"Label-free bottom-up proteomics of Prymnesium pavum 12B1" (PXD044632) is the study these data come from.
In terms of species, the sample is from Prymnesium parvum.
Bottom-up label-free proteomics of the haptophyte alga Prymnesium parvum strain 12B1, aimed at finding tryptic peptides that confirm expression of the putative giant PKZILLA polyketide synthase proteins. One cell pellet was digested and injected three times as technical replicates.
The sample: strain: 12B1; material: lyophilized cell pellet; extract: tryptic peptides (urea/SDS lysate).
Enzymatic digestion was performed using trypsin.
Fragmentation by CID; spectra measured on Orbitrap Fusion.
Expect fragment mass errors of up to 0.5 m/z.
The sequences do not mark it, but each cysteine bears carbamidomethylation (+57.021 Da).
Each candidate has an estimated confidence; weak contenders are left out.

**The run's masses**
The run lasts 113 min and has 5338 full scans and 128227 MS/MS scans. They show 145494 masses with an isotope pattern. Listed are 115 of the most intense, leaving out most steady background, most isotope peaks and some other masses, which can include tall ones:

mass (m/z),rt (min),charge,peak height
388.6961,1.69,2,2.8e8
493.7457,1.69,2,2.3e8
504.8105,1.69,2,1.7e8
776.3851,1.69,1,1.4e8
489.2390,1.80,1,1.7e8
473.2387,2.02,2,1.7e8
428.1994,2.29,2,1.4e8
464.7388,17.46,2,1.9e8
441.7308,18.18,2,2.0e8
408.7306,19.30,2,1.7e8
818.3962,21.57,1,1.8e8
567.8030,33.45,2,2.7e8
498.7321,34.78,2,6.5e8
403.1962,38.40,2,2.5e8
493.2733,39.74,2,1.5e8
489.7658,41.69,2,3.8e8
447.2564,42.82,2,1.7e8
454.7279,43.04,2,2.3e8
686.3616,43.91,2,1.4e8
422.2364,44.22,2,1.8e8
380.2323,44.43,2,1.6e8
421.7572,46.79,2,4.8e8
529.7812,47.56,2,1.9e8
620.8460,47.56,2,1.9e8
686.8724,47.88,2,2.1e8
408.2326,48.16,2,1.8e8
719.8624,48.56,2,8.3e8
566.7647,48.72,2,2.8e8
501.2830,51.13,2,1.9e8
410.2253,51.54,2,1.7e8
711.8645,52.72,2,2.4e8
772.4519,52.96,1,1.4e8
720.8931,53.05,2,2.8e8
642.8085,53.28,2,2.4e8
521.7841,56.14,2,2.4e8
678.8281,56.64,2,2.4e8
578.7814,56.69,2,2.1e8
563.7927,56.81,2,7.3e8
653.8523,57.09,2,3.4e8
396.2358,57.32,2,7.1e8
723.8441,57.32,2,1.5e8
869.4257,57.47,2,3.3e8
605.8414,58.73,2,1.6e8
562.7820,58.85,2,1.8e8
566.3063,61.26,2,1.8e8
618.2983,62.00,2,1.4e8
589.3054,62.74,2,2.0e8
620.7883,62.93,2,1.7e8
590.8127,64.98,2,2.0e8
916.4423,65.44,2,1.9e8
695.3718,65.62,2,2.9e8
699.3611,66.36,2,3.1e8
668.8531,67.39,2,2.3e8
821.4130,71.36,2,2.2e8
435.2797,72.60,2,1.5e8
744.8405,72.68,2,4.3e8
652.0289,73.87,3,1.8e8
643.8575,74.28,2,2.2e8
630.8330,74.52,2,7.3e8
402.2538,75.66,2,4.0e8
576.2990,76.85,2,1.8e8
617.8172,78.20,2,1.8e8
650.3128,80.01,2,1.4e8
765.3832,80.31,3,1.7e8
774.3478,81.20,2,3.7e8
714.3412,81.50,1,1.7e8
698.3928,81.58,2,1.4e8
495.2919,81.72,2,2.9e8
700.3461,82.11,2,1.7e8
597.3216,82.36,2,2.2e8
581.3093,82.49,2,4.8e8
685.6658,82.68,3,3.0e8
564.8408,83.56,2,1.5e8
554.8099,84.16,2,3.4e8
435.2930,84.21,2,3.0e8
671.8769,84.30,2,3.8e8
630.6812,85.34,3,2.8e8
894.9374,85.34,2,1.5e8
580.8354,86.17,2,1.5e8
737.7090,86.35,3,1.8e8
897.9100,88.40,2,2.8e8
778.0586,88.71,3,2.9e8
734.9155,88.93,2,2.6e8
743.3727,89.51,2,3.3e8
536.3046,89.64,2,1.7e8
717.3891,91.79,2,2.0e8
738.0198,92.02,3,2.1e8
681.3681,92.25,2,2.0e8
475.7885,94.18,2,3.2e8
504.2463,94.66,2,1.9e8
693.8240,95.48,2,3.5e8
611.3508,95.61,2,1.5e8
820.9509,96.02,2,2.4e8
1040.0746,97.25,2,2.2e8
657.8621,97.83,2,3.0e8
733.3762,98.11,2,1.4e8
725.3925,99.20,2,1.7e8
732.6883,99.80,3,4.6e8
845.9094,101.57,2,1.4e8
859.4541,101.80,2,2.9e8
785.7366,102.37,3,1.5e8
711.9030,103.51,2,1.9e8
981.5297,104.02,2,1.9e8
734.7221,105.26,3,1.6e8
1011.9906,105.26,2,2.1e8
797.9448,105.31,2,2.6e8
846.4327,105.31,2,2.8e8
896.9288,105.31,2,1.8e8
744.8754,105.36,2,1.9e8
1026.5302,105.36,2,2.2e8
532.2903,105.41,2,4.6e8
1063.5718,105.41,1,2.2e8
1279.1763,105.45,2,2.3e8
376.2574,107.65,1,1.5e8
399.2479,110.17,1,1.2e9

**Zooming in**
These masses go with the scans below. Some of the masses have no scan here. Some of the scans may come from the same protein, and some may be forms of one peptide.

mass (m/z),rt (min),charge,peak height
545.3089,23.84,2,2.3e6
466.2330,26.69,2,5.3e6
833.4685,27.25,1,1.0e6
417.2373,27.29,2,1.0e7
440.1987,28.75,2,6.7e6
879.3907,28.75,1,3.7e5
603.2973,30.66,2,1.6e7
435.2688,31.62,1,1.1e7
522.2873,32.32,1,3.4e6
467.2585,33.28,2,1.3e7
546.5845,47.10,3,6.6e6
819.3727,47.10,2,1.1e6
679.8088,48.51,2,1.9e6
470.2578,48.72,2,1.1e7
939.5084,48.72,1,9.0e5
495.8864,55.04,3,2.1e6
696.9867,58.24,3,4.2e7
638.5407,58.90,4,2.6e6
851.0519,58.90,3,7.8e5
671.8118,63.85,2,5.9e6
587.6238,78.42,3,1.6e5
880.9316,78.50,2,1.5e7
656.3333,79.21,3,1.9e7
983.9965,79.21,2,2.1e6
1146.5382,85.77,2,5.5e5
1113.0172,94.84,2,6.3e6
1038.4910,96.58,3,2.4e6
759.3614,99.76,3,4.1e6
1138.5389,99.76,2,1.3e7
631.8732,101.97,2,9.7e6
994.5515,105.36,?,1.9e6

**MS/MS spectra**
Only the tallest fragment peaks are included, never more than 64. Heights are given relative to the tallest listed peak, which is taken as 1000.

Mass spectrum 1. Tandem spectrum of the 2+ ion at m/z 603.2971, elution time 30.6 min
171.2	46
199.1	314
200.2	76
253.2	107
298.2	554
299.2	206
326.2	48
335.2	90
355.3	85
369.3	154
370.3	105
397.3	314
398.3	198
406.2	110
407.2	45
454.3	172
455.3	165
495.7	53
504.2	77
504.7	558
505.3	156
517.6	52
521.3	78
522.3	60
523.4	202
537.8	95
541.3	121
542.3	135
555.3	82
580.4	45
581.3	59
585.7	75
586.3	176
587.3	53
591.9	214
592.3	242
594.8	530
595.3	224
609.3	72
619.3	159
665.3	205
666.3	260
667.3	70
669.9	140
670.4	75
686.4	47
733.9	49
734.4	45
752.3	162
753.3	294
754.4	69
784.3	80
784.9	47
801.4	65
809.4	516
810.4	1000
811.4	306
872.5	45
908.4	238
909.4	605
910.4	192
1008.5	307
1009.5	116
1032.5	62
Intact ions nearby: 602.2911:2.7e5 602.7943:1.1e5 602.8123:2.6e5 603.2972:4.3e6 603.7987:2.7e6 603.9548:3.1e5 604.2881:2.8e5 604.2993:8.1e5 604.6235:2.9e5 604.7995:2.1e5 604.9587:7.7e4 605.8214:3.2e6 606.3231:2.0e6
Peptide call: VVVVGSGSDACR [almost certain, 99%]
Ions assigned:
504.7  y10(2+)
298.2  b3
809.4  y8
199.1  b2
397.3  b4
908.4  y9
665.3  y6
523.4  b6-18
454.3  b5
752.3  y7
369.3  a4
541.3  b6
406.2  y3
335.2  y2
521.3  y4
171.2  a2
580.4  b7-18
734.4  y7-18

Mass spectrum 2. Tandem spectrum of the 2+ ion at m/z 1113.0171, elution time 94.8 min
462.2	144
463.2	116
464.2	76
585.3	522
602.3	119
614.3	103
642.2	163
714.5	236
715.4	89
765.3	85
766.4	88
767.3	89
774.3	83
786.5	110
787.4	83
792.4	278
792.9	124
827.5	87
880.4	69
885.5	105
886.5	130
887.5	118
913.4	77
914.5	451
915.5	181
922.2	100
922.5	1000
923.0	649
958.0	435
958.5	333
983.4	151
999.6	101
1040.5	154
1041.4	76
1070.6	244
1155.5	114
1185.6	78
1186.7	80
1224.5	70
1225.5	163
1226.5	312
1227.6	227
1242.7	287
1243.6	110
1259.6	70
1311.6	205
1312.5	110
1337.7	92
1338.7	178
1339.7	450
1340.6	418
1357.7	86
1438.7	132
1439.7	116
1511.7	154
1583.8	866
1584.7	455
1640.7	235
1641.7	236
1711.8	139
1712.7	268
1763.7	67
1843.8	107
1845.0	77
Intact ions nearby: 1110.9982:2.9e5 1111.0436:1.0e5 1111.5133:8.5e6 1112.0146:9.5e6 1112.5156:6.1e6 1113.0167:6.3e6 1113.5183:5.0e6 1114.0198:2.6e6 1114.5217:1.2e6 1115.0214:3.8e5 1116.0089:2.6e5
Peptide call: YFAPYPEDGDGVSIEPLNGGK [almost certain, 99%]
Ions assigned:
922.5  y18(2+)
1583.8  y16
585.3  y6
1584.7  y16 M+1
914.5  y9
958.0  y19(2+)
1242.7  y13
792.4  y16(2+)
1070.6  y11
714.5  y7
1641.7  b15 M+1
1640.7  b15
1311.6  b12
915.5  y9 M+1
642.2  b5
1225.5  y13-17
1511.7  b14
1040.5  b9
983.4  b8
462.2  b4-17
1155.5  b10
1312.5  b12 M+1
1243.6  y13 M+1
1843.8  y18
614.3  a5
715.4  y7 M+1
827.5  y8
1357.7  y14
1185.6  y12
1845.0  y18 M+1
913.4  y18-18(2+)
1041.4  b9 M+1
1224.5  y13-18

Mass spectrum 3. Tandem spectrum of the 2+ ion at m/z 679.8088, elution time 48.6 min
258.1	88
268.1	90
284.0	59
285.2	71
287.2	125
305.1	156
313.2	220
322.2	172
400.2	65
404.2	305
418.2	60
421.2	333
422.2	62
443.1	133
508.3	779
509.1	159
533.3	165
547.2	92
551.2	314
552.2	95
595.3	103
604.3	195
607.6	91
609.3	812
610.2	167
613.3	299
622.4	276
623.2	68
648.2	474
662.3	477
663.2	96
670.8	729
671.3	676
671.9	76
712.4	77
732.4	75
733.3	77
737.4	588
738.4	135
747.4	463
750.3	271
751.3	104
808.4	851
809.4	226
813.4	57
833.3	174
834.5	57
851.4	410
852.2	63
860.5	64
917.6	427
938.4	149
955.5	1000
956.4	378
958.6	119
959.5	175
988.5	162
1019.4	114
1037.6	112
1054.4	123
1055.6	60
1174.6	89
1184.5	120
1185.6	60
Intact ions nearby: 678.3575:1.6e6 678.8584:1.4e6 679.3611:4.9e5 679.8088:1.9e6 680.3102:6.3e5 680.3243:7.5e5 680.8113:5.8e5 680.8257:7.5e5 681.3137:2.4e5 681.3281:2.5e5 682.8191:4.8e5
Peptide call: GSCVFAQTSVM(+15.99)R [almost certain, 99%]
Ions assigned:
955.5  y8
808.4  y7
609.3  y5
508.3  y4
670.8  parent-18(2+)
737.4  y6
851.4  b8
956.4  y8 M+1
421.2  y3
551.2  b5
404.2  b4
622.4  b6
750.3  b7
809.4  y7 M+1
604.3  b6-18
833.3  b8-18
322.2  y2
610.2  y5 M+1
533.3  b5-18
509.1  y4 M+1
305.1  b3
938.4  b9
738.4  y6 M+1
287.2  b3-18
1054.4  y9
1184.5  b11
1019.4  b10-18
1037.6  b10
751.3  b7 M+1
552.2  b5 M+1
733.3  b7-17
732.4  b7-18
623.2  b6 M+1
422.2  y3 M+1
1185.6  b11 M+1

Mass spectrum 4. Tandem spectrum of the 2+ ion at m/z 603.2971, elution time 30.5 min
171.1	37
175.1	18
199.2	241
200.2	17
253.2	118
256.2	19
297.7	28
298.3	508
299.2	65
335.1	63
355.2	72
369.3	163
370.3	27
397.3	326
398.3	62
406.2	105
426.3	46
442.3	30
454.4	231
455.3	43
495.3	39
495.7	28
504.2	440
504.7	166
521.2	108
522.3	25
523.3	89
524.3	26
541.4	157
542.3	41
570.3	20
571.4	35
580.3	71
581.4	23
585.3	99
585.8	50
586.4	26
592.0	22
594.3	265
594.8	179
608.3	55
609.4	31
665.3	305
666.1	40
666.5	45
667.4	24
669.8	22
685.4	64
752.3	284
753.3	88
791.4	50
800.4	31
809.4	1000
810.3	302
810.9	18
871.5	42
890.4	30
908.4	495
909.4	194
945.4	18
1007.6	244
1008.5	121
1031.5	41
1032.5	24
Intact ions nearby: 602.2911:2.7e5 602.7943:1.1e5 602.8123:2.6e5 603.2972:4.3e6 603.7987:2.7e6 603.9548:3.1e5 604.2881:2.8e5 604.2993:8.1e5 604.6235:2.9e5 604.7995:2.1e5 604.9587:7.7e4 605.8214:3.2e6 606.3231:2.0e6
The same precursor as scan 1 and at about the same time. The peaks in common include that scan's b6, y2, y3, y4, y6, y7, y8 and y9.
Peptide call: VVVVGSGSDACR [almost certain, 99%]
Ions assigned:
809.4  y8
298.3  b3
908.4  y9
504.2  y10(2+) or y4-17
397.3  b4
665.3  y6
810.3  y8 M+1
752.3  y7
594.3  parent-18(2+)
1007.6  y10
199.2  b2
454.4  b5
909.4  y9 M+1
369.3  a4
541.4  b6
1008.5  y10 M+1
521.2  y4
406.2  y3
523.3  b6-18
753.3  y7 M+1
580.3  b7-18
685.4  b8
335.1  y2
398.3  b4 M+1
608.3  y5
791.4  y8-18
426.3  a5
455.3  b5 M+1
871.5  b10
1031.5  b11
542.3  b6 M+1
666.1  y6 M+1
171.1  a2
800.4  b9
890.4  y9-18
524.3  b6-18 M+1
522.3  y4 M+1
1032.5  b11 M+1
581.4  b7-18 M+1
175.1  y1

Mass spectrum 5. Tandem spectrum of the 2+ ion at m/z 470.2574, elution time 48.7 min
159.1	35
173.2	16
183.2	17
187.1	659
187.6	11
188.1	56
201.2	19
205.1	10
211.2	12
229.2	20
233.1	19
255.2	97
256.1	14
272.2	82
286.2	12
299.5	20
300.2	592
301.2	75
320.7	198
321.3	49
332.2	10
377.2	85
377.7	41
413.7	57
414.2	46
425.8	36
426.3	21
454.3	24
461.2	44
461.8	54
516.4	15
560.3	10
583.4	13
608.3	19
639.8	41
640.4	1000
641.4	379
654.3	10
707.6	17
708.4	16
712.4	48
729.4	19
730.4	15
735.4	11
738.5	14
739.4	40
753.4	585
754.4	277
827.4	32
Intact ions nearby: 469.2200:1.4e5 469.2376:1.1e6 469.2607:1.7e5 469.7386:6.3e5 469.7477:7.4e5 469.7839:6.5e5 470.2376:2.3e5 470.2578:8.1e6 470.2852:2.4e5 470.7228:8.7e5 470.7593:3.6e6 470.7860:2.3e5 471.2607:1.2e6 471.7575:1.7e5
Peptide call: DALPEKVPA [almost certain, 99%]
Ions assigned:
640.4  y6
187.1  y2 or b2
300.2  b3
753.4  y7
641.4  y6 M+1
754.4  y7 M+1
320.7  y6(2+)
377.2  y7(2+) or b7(2+)
272.2  a3
414.2  y4
461.2  parent-18(2+)
425.8  b8(2+)
159.1  a2
286.2  y3

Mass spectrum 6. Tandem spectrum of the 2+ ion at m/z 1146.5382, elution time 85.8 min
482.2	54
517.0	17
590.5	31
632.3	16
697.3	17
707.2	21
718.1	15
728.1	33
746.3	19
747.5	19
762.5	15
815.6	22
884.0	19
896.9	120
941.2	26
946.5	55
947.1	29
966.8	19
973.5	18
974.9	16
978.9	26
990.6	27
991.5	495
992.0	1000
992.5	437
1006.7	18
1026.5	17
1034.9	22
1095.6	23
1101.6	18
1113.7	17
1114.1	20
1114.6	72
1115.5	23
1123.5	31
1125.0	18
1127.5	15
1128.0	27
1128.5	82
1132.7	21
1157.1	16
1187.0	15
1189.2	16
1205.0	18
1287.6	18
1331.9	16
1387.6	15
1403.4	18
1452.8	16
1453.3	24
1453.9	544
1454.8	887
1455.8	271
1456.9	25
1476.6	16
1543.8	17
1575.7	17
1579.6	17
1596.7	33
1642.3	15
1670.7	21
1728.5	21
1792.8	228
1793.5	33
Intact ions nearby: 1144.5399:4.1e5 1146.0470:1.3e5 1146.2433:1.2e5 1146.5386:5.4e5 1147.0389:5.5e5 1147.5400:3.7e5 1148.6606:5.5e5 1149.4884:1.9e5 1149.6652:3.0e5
Peptide call: AEVTVPVQSM(+15.99)NDWASAGSDLAK [about even, 60%]; or anything else [about even, 40%]
Ions assigned:
1792.8  y17
896.9  y17(2+)
946.5  y18(2+)
482.2  b5-18
1596.7  y15
590.5  y6

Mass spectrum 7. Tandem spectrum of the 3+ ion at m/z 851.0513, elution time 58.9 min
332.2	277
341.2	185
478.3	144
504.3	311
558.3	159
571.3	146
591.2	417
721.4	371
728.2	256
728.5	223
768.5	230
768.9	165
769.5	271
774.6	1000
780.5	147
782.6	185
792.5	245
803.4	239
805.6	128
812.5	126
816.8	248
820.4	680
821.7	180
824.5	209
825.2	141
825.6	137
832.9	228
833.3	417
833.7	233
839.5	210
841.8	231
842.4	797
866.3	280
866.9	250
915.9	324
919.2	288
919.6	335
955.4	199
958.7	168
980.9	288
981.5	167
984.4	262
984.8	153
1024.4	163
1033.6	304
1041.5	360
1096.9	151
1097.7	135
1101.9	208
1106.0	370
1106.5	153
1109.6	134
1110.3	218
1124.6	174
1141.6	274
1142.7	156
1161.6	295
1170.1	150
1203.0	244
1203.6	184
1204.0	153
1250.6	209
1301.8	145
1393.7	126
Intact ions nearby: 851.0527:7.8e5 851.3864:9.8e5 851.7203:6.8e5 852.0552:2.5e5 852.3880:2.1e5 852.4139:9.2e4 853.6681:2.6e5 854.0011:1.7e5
Peptide call: VLQENHVVNGCCWLNHSGDNAK [almost certain, 99%]
Ions assigned:
842.4  y8
820.4  b7
591.2  y6
721.4  b6
1106.0  y19(2+)
1041.5  y18(2+)
919.6  b8
915.9  y16(2+)
504.3  y5
1033.6  b9
980.9  b16(2+)
866.3  y15(2+)
332.2  y3
1141.6  y10
984.4  y17(2+)
816.8  y14(2+)
792.5  a7
1203.0  b21(2+)
1250.6  b11
955.4  y9
341.2  b3
1024.4  b17(2+)
1142.7  y10 M+1
1170.1  y20(2+)
571.3  y10(2+)
478.3  y9(2+)

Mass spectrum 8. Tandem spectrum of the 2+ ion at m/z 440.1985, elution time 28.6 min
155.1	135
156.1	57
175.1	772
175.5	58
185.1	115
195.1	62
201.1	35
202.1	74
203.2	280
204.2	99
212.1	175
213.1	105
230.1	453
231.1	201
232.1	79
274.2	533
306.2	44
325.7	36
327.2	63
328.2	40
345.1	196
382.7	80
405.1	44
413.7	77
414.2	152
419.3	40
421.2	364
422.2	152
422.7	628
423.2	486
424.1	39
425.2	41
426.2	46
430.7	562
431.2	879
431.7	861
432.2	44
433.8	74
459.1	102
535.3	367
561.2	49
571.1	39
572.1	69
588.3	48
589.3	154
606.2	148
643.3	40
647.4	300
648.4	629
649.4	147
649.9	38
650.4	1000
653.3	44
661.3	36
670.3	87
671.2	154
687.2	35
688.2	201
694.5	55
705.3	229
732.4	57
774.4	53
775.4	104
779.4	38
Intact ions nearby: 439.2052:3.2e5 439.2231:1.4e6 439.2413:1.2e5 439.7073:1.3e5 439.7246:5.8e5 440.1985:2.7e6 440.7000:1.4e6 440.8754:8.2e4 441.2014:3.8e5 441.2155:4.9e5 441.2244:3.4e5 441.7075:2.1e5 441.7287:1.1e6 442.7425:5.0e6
Peptide call: DNDNFVR [almost certain, 99%]
Ions assigned:
650.4  y5
431.2  parent-18(2+)
175.1  y1
274.2  y2
230.1  b2
535.3  y4
421.2  y3
705.3  b6
688.2  b6-17
345.1  b3
212.1  b2-18
589.3  b5-17
606.2  b5
459.1  b4
382.7  y6(2+)
202.1  a2
327.2  b3-18
588.3  b5-18
325.7  y5(2+)
687.2  b6-18

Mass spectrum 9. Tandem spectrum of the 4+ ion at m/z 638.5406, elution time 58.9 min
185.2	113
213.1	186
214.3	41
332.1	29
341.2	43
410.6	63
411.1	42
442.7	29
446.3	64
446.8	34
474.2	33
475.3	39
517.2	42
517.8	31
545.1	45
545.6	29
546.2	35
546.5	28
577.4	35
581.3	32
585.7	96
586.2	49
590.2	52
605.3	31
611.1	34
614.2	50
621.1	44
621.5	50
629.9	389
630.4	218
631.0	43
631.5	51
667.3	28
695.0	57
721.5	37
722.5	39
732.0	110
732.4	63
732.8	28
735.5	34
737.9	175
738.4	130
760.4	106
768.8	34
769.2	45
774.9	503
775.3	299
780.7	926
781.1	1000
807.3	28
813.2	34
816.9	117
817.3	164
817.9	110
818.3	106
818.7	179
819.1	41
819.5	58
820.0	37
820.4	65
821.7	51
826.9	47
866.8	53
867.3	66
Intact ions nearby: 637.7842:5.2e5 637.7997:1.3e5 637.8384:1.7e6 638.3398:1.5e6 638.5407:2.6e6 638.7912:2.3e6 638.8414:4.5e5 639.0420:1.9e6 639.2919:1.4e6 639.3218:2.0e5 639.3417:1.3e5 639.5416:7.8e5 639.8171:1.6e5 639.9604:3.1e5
Same neutral mass as scan 7, at another charge and at about the same time. Recurring here: scan 7's b3, b6, b7 and y3.
Peptide call: VLQENHVVNGCCWLNHSGDNAK [almost certain, 99%]
Ions assigned:
780.7  y20(3+)
213.1  b2
737.9  y19(3+)
817.3  y14(2+)
185.2  a2
820.4  b7
341.2  b3
721.5  b6
332.1  y3

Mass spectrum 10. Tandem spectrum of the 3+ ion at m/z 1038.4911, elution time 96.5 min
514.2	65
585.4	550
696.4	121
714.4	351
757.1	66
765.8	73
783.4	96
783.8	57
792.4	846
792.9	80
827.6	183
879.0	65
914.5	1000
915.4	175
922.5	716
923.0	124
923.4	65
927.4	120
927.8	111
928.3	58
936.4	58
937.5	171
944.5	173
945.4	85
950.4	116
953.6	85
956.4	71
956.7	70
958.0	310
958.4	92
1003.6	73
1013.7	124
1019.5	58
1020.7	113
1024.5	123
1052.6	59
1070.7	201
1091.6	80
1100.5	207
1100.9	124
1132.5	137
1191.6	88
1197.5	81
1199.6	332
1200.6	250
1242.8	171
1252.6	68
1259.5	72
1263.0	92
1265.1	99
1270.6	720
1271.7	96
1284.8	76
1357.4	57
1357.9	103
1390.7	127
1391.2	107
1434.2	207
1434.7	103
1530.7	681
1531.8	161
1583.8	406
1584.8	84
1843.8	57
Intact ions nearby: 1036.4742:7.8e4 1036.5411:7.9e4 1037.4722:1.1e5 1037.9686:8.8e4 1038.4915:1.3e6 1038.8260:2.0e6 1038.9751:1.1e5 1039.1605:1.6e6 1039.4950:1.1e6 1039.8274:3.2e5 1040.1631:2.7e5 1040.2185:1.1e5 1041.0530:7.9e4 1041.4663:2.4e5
Compared with scan 2, this peptide measures about 888.43 Da heavier. Shared peaks include scan 2's y11, y13, y14, y16, y16(2+), y18, y18(2+) and y19(2+). Shifted by that mass: that scan's b5 to 1530.7 (b14 here).
Peptide call: VFSPSAGDKYFAPYPEDGDGVSIEPLNGGK [almost certain, 99%]
Ions assigned:
914.5  y9
792.4  y16(2+)
1270.6  b12
922.5  y18(2+)
1530.7  b14
585.4  y6
1583.8  y16
714.4  y7
1199.6  b11
958.0  y19(2+)
1100.5  b21(2+)
1434.2  y28(2+)
1070.7  y11
827.6  y8
915.4  y9 M+1
1242.8  y13
1531.8  b14 M+1
1390.7  y27(2+)
1013.7  y10
1024.5  a10
696.4  y7-18
927.8  y27(3+) or b17-18(2+)
1357.9  y14
1265.1  b24(2+)
1271.7  b12 M+1
783.4  y16-18(2+)
1263.0  y24(2+)
1191.6  b23-18(2+)
1584.8  y16 M+1
1091.6  b21-18(2+)
765.8  b14(2+)
1252.6  b12-18
879.0  b16(2+)
1052.6  b10
936.4  b17(2+)
1843.8  y18

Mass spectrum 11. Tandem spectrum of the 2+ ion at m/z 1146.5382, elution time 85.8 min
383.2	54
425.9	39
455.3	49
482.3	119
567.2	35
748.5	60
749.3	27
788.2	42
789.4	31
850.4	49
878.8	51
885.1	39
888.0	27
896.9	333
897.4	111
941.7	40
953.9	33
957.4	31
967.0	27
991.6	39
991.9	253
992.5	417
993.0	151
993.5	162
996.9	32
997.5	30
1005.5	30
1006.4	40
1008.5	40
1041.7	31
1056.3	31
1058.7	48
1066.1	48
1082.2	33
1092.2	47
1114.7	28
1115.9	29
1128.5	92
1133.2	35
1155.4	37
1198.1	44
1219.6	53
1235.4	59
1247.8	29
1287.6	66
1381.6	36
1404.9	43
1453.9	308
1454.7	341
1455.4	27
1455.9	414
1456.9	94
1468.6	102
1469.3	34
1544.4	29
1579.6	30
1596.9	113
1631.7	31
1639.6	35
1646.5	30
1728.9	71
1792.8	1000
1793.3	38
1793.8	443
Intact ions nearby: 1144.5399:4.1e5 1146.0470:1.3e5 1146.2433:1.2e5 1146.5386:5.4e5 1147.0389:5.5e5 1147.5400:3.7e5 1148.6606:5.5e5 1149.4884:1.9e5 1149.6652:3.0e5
Peptide call: AEVTVPVQSM(+15.99)NDWASAGSDLAK [highly likely, 90%]
Ions assigned:
1792.8  y17
1455.9  b13-18
896.9  y17(2+)
482.3  b5-18
1596.9  y15
1468.6  y14
1456.9  b13-18 M+1
1287.6  b12
748.5  y8
383.2  b4-18
1058.7  b10
1381.6  y13
1631.7  b15
1005.5  y10
1579.6  y15-17
749.3  y8 M+1
888.0  y17-18(2+)

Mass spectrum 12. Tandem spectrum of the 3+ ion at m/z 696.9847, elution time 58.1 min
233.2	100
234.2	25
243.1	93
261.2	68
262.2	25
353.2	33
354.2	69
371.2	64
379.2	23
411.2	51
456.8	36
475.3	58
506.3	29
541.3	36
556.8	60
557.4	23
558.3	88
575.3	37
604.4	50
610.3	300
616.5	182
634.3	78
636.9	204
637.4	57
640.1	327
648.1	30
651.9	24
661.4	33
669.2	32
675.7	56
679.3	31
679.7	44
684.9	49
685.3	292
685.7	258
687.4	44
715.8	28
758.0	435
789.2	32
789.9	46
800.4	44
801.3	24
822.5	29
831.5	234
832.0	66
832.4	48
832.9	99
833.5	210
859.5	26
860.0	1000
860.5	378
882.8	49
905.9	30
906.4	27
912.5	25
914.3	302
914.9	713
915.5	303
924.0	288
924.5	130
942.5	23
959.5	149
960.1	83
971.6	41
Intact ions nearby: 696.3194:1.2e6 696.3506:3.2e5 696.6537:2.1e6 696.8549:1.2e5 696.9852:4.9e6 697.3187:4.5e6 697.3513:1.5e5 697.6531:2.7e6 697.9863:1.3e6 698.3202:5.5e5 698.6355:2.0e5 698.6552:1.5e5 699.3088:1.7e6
Peptide call: GNAQGFEICTVNHADGGSVR [almost certain, 99%]
Ions assigned:
860.0  y16(2+)
914.9  y17-18(2+)
758.0  y14(2+)
640.1  y18(3+)
924.0  y17(2+)
831.5  y15(2+)
636.9  y12(2+)
616.5  y17(3+)
959.5  y18(2+) or b9-18
243.1  b3
558.3  b6-17
371.2  b4
556.8  y11(2+)
475.3  y5
411.2  b5-17
800.4  b8-17
575.3  b6
661.4  y7
506.3  y10(2+)
912.5  y9
801.3  b8-17 M+1

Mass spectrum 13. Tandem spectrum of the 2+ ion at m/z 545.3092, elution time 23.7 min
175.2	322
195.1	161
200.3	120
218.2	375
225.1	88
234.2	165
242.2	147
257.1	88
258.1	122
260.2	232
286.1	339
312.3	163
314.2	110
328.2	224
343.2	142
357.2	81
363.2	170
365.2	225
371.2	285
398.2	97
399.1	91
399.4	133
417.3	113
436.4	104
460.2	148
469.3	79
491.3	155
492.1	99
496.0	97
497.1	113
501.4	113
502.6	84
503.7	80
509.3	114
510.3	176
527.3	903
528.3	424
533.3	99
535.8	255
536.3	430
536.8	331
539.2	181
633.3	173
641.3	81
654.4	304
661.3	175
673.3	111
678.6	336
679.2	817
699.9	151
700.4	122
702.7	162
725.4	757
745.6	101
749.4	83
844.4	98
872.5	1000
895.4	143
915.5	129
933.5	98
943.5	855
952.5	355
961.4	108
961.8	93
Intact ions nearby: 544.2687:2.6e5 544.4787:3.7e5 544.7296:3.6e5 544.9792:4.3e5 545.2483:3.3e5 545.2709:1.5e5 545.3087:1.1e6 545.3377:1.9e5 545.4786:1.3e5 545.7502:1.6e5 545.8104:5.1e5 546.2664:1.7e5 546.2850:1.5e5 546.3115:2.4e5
Peptide call: RLQAGQAFAK [almost certain, 99%]
Ions assigned:
872.5  b8
943.5  b9
725.4  b7
536.3  parent-18(2+)
218.2  y2
654.4  b6
365.2  y3
242.2  a2
509.3  b5-17
436.4  y4
933.5  y9
398.2  b3
469.3  b4

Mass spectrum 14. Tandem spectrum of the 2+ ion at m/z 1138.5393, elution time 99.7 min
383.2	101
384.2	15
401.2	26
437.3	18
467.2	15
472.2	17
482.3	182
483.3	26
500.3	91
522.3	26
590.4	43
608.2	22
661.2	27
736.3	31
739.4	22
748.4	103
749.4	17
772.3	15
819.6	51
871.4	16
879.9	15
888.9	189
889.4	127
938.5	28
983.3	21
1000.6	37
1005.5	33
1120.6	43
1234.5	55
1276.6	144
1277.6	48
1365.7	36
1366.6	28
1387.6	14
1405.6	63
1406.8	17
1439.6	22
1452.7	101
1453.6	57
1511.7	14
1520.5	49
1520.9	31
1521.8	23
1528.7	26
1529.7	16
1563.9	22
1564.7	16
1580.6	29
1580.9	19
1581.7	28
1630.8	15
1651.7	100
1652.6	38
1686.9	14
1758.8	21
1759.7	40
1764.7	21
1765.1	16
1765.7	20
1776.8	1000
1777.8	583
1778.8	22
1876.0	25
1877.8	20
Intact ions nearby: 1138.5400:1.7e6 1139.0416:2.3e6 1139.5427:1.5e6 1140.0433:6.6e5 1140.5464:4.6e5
Relative to scan 11, this peptide measures about 16.00 Da lighter. Recurring here: that scan's y8 and y10. Moved by the same mass, divided by the ion's charge: scan 11's y13 to 1365.7, y14 to 1452.7, y17 to 1776.8, y17(2+) to 888.9.
Peptide call: AEVTVPVQSMNDWASAGSDLAK [almost certain, 99%]
Ions assigned:
1776.8  y17
1777.8  y17 M+1
888.9  y17(2+)
482.3  b5-18
748.4  y8
383.2  b4-18
1452.7  y14
500.3  b5
1453.6  y14 M+1
1234.5  y12
819.6  y9
590.4  y6
1120.6  y11
1365.7  y13
1005.5  y10
938.5  y18(2+)
1366.6  y13 M+1
1528.7  b14
401.2  b4
1876.0  y18
1439.6  b13-18
1758.8  y17-18
749.4  y8 M+1
1529.7  b14 M+1
1686.9  b16

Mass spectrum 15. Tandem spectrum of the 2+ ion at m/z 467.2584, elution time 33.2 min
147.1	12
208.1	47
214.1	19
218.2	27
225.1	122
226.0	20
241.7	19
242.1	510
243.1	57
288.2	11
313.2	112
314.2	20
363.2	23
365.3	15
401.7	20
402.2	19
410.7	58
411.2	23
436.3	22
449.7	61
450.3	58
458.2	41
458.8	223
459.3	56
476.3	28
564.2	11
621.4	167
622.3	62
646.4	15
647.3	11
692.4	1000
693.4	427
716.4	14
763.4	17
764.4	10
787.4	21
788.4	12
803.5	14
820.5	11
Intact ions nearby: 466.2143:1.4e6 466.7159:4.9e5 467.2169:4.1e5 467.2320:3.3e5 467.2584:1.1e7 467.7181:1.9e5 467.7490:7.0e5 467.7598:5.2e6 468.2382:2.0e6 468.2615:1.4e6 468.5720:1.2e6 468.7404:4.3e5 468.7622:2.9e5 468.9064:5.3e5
Against scan 13, the neutral mass is about 156.10 Da lighter. The peaks in common include that scan's y2, y3 and y4. Moved by the same mass: that scan's b3 to 242.1 (b2 here), b4 to 313.2 (b3 here), b8 to 716.4 (b7 here), b9 to 787.4 (b8 here).
Peptide call: LQAGQAFAK [almost certain, 99%]
Ions assigned:
692.4  y7
242.1  b2
693.4  y7 M+1
621.4  y6
225.1  b2-17
313.2  b3
622.3  y6 M+1
410.7  y8(2+)
458.2  parent-18(2+)
218.2  y2
436.3  y4
787.4  b8
365.3  y3
716.4  b7
788.4  b8 M+1
147.1  y1

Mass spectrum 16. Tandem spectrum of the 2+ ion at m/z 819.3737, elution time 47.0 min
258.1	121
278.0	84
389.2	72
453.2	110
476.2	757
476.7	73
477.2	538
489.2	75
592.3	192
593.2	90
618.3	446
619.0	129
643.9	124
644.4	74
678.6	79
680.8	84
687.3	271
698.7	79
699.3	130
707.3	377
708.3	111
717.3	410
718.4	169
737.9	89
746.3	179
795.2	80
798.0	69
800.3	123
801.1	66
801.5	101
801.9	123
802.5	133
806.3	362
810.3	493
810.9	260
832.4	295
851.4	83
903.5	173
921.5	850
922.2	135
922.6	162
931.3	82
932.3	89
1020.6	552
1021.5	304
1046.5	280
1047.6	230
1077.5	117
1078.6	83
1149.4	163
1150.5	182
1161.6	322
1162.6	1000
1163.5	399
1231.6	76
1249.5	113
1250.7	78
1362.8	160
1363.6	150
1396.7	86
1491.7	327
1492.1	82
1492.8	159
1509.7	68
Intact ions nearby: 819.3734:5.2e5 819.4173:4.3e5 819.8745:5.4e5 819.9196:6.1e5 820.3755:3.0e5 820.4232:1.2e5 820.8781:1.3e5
Peptide call: YTSHEVTIDDAQMK [almost certain, 99%]
Ions assigned:
921.5  y8
1020.6  y9
810.3  parent-18(2+)
618.3  b5
717.3  b6
707.3  y6
1491.7  b13
1161.6  b10
1021.5  y9 M+1
1046.5  b9
687.3  y12(2+)
1047.6  b9 M+1
592.3  y5
903.5  y8-18 or a8
718.4  b6 M+1
1149.4  y10
699.3  b6-18
643.9  y11(2+)
800.3  b7-18
708.3  y6 M+1
593.2  y5 M+1
278.0  y2
931.3  b8
678.6  y12-18(2+)
489.2  b4
389.2  y3-17
801.1  b7-18 M+1

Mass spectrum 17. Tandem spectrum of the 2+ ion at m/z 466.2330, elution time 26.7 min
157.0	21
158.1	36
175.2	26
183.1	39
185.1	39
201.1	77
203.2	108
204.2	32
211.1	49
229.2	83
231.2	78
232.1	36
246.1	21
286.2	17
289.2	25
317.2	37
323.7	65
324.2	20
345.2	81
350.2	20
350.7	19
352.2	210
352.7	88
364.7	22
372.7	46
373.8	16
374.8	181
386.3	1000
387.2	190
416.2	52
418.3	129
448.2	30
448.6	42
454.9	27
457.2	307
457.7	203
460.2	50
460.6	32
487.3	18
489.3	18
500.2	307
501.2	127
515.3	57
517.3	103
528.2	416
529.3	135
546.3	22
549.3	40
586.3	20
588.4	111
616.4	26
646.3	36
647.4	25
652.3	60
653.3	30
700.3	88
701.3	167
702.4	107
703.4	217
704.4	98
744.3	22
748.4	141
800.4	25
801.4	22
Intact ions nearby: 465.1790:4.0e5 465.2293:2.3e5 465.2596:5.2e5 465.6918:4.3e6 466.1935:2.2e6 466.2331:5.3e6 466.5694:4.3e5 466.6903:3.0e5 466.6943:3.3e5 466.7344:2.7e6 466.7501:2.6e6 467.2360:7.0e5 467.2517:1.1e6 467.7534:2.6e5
Peptide call: EVGPYPNR [highly likely, 95%]
Ions assigned:
386.3  y3
528.2  b5-18
457.2  parent-18(2+)
703.4  y6
352.2  y6(2+)
387.2  y3 M+1
529.3  b5-18 M+1
704.4  y6 M+1
229.2  b2
201.1  a2
211.1  b2-18
549.3  y4
646.3  y5
158.1  y1-17
175.2  y1
289.2  y2
546.3  b5
286.2  b3

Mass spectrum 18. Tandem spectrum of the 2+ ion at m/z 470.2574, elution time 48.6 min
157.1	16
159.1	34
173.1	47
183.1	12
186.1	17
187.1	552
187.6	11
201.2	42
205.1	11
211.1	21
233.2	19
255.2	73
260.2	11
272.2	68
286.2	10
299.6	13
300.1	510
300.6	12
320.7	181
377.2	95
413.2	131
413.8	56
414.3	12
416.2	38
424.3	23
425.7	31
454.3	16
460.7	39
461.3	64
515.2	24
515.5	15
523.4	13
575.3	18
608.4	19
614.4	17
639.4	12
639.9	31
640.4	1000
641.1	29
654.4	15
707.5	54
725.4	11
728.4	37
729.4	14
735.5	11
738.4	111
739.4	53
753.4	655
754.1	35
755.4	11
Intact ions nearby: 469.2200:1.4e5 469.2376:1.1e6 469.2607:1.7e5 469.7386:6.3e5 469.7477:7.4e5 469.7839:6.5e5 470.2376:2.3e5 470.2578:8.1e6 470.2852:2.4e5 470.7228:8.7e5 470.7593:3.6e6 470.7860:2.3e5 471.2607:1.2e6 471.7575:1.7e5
The same precursor as scan 5 and at about the same time. Recurring here: scan 5's b3, y6, y6(2+) and y7.
Peptide call: DALPEKVPA [almost certain, 99%]
Ions assigned:
640.4  y6
753.4  y7
187.1  y2 or b2
300.1  b3
320.7  y6(2+)
413.2  y8(2+)
377.2  y7(2+) or b7(2+)
461.3  parent-18(2+)
159.1  a2

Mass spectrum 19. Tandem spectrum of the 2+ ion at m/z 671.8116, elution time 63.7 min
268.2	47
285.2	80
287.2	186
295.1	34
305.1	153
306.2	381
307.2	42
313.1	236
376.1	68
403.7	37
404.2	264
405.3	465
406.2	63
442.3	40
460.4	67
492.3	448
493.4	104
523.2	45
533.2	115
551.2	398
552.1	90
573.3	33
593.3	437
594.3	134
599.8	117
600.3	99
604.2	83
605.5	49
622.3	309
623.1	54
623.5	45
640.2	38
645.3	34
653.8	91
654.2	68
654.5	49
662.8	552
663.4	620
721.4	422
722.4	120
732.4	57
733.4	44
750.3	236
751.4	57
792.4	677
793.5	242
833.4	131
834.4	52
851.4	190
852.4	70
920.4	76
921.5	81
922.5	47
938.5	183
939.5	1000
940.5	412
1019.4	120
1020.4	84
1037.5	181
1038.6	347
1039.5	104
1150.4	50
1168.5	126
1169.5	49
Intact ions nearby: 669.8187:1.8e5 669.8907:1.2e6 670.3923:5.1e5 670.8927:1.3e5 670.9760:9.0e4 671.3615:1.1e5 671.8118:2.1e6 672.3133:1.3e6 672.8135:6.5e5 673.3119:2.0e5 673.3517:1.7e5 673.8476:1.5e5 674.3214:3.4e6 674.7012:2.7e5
Against scan 3, this peptide measures about 15.99 Da lighter. Shared peaks include scan 3's b3, b4, b5, b6, b7, b8, b9 and b10. Shifted by that mass: that scan's b11 to 1168.5, y2 to 306.2, y3 to 405.3, y4 to 492.3, y5 to 593.3.
Peptide call: GSCVFAQTSVMR [almost certain, 99%]
Ions assigned:
939.5  y8
792.4  y7
662.8  parent-18(2+)
405.3  y3
492.3  y4
593.3  y5
721.4  y6
940.5  y8 M+1
551.2  b5
306.2  y2
1038.6  y9
622.3  b6
404.2  b4
793.5  y7 M+1
750.3  b7
851.4  b8
287.2  b3-18
938.5  b9
1037.5  b10
305.1  b3
594.3  y5 M+1
833.4  b8-18
1168.5  b11
1019.4  b10-18
722.4  y6 M+1
599.8  y10(2+)
533.2  b5-18
1039.5  y9 M+1
493.4  y4 M+1
552.1  b5 M+1
604.2  b6-18
921.5  y8-18 or b9-17
920.4  b9-18
852.4  b8 M+1
376.1  a4
406.2  y3 M+1
732.4  b7-18
751.4  b7 M+1
623.1  b6 M+1
1150.4  b11-18
1169.5  b11 M+1
523.2  a5

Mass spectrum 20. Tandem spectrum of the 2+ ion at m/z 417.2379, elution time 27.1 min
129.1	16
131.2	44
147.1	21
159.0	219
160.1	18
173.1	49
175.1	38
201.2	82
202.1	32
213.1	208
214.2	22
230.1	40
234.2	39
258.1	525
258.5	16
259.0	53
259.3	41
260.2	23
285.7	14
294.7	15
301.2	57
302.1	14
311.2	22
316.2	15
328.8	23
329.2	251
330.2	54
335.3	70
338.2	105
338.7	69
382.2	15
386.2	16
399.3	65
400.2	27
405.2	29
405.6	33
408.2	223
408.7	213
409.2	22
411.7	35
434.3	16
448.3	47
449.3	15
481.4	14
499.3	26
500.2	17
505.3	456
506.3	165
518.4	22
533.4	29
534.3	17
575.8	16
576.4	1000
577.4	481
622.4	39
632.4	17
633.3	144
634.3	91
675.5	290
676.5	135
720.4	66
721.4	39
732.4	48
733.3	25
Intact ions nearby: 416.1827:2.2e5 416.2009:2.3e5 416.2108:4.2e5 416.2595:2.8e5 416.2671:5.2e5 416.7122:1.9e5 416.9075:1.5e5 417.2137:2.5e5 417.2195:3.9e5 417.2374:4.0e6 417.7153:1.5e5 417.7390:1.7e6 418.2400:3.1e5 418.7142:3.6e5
Peptide call: TGVAGLTSK [almost certain, 99%]
Ions assigned:
576.4  y6
258.1  b3
577.4  y6 M+1
505.3  y5
675.5  y7
329.2  b4
408.2  parent-18(2+)
159.0  b2
506.3  y5 M+1
676.5  y7 M+1
338.2  y7(2+)
335.3  y3
732.4  y8
448.3  y4
131.2  a2
230.1  a3
234.2  y2
499.3  b6
733.3  y8 M+1
311.2  b4-18
147.1  y1
449.3  y4 M+1

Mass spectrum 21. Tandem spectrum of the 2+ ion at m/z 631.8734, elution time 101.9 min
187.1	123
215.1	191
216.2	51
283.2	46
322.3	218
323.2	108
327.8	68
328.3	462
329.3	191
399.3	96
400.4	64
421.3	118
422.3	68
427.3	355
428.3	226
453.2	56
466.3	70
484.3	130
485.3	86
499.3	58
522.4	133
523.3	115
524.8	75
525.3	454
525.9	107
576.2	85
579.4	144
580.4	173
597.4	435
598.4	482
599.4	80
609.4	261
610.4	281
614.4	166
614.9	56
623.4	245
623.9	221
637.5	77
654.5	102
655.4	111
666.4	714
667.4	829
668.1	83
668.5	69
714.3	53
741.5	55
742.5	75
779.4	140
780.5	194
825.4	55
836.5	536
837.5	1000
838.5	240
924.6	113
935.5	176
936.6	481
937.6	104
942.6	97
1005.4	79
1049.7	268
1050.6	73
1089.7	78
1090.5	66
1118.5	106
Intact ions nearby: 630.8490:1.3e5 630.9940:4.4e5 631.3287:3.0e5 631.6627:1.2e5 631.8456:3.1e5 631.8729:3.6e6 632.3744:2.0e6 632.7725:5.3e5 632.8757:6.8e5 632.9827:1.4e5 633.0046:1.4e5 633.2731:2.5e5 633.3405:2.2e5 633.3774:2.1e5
Peptide call: TLLVGLGSTVFR [almost certain, 99%]
Ions assigned:
666.4  y6
836.5  y8
328.3  b3
525.3  y10(2+)
597.4  b6
427.3  b4
609.4  y5
322.3  y2
215.1  b2
935.5  y9
579.4  b6-18
779.4  y7
522.4  y4
484.3  b5
187.1  a2
421.3  y3
654.5  b7
399.3  a4
466.3  b5-18
741.5  b8

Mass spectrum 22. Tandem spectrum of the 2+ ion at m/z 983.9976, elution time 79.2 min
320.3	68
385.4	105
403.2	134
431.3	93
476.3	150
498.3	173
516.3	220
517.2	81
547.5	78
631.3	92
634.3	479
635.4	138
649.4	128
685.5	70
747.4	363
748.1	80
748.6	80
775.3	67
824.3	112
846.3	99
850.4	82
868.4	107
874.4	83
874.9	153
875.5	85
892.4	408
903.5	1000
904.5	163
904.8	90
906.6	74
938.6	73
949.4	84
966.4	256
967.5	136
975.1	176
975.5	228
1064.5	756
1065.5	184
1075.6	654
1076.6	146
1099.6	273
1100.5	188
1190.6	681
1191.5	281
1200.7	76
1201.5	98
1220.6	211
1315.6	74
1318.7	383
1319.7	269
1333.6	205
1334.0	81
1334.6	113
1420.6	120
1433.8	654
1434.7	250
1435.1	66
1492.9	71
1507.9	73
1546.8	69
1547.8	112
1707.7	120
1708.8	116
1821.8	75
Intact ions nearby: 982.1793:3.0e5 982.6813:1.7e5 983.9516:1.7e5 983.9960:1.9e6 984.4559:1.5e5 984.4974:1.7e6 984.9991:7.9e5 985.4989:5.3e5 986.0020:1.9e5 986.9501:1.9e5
Peptide call: AFTTIDKDGDGVISASELK [almost certain, 99%]
Ions assigned:
903.5  y9
1064.5  b10
1190.6  y12
1075.6  y11
1433.8  y14
634.3  y6
892.4  b8
1318.7  y13
747.4  y7
1191.5  y12 M+1
1319.7  y13 M+1
1434.7  y14 M+1
516.3  b5-18
1220.6  b12
1333.6  b13
1065.5  b10 M+1
975.1  parent-18(2+)
904.5  y9 M+1
874.9  y17(2+)
476.3  y4
1076.6  y11 M+1
635.4  y6 M+1
403.2  b4-18
649.4  b6
1420.6  b14
1707.7  b17
1708.8  b17 M+1
631.3  b6-18
949.4  b9
874.4  b8-18
517.2  b5-18 M+1
547.5  y5
1315.6  b13-18
1546.8  y15
320.3  b3

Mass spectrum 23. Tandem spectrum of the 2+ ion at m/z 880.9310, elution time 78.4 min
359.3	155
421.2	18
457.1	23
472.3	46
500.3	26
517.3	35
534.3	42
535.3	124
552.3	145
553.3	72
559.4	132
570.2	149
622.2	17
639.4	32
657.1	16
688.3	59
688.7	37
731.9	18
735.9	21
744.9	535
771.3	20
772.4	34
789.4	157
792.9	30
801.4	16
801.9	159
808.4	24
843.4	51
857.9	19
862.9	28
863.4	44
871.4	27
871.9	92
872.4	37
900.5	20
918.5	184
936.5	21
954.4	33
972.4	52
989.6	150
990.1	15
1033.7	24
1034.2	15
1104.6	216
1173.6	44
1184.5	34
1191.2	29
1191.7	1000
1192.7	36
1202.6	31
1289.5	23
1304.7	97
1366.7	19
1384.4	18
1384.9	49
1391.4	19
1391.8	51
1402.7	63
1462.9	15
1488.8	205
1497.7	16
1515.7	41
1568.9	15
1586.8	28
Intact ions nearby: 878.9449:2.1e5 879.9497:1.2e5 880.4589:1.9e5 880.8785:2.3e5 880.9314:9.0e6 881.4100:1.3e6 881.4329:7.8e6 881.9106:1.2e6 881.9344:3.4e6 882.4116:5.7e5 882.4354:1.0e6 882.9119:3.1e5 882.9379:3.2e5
Peptide call: ASNPSISDAETESILAR [almost certain, 99%]
Ions assigned:
1191.7  y11
744.9  y14(2+)
1104.6  y10
1488.8  y14
918.5  y8
801.9  y15(2+)
789.4  y7
359.3  y3
989.6  y9
570.2  b6
552.3  b6-18
559.4  y5
1304.7  y12
871.9  parent-18(2+)
1402.7  b14
688.3  y6
972.4  b10
1391.8  y13
843.4  b9
472.3  y4
1173.6  y11-18
1515.7  b15
1192.7  y11 M+1
1184.5  b12-18
772.4  b8
954.4  b10-18
639.4  b7-18
1202.6  b12
792.9  y15-18(2+)
1586.8  b16
1289.5  b13
457.1  b5
735.9  y14-18(2+)
900.5  y8-18
1497.7  b15-18

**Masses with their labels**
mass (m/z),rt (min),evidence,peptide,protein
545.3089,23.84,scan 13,RLQAGQAFAK,EF-hand domain-containing protein (A0AB34IHZ3)
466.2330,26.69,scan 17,EVGPYPNR,EF-hand domain-containing protein (A0AB34IHZ3)
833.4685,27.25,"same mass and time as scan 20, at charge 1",TGVAGLTSK,EF-hand domain-containing protein (A0AB34IHZ3)
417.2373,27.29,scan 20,TGVAGLTSK,EF-hand domain-containing protein (A0AB34IHZ3)
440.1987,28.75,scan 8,DNDNFVR,EF-hand domain-containing protein (A0AB34IHZ3)
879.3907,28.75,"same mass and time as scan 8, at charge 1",DNDNFVR,EF-hand domain-containing protein (A0AB34IHZ3)
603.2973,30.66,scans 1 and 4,VVVVGSGSDACR,EF-hand domain-containing protein (A0AB34IHZ3)
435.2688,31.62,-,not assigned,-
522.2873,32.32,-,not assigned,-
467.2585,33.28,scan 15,LQAGQAFAK,EF-hand domain-containing protein (A0AB34IHZ3)
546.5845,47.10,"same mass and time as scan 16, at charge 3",YTSHEVTIDDAQMK,EF-hand domain-containing protein (A0AB34IHZ3)
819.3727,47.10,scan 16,YTSHEVTIDDAQMK,EF-hand domain-containing protein (A0AB34IHZ3)
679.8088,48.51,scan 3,GSCVFAQTSVM(+15.99)R,EF-hand domain-containing protein (A0AB34IHZ3)
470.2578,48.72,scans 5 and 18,DALPEKVPA,EF-hand domain-containing protein (A0AB34IHZ3)
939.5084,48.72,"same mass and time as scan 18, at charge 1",DALPEKVPA,EF-hand domain-containing protein (A0AB34IHZ3)
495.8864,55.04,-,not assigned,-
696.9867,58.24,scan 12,GNAQGFEICTVNHADGGSVR,EF-hand domain-containing protein (A0AB34IHZ3)
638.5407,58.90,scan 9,VLQENHVVNGCCWLNHSGDNAK,EF-hand domain-containing protein (A0AB34IHZ3)
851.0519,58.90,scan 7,VLQENHVVNGCCWLNHSGDNAK,EF-hand domain-containing protein (A0AB34IHZ3)
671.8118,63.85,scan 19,GSCVFAQTSVMR,EF-hand domain-containing protein (A0AB34IHZ3)
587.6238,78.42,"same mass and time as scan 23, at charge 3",ASNPSISDAETESILAR,EF-hand domain-containing protein (A0AB34IHZ3)
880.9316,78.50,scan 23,ASNPSISDAETESILAR,EF-hand domain-containing protein (A0AB34IHZ3)
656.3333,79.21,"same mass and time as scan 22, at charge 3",AFTTIDKDGDGVISASELK,EF-hand domain-containing protein (A0AB34IHZ3)
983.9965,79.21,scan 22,AFTTIDKDGDGVISASELK,EF-hand domain-containing protein (A0AB34IHZ3)
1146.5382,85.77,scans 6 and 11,AEVTVPVQSM(+15.99)NDWASAGSDLAK,EF-hand domain-containing protein (A0AB34IHZ3)
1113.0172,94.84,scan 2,YFAPYPEDGDGVSIEPLNGGK,EF-hand domain-containing protein (A0AB34IHZ3)
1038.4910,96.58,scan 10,VFSPSAGDKYFAPYPEDGDGVSIEPLNGGK,EF-hand domain-containing protein (A0AB34IHZ3)
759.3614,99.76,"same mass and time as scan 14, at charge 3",AEVTVPVQSMNDWASAGSDLAK,EF-hand domain-containing protein (A0AB34IHZ3)
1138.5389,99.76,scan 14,AEVTVPVQSMNDWASAGSDLAK,EF-hand domain-containing protein (A0AB34IHZ3)
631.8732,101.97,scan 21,TLLVGLGSTVFR,EF-hand domain-containing protein (A0AB34IHZ3)
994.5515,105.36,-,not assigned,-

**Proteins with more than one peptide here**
- Scans 1, 2, 3, 4, 5, 7, 8, 9, 10, 11, 12, 13, 14, 15, 16, 17, 18, 19, 20, 21, 22 and 23: 17 peptides of EF-hand domain-containing protein (AB1Y20_013672, A0AB34IHZ3). These scans cover residues 182-193, 197-210, 242-263, 300-319, 335-354, 380-416, 465-476, 538-547, 580-629, 634-650 and 669-677 of its 677 residues. Scan 6 may belong here too.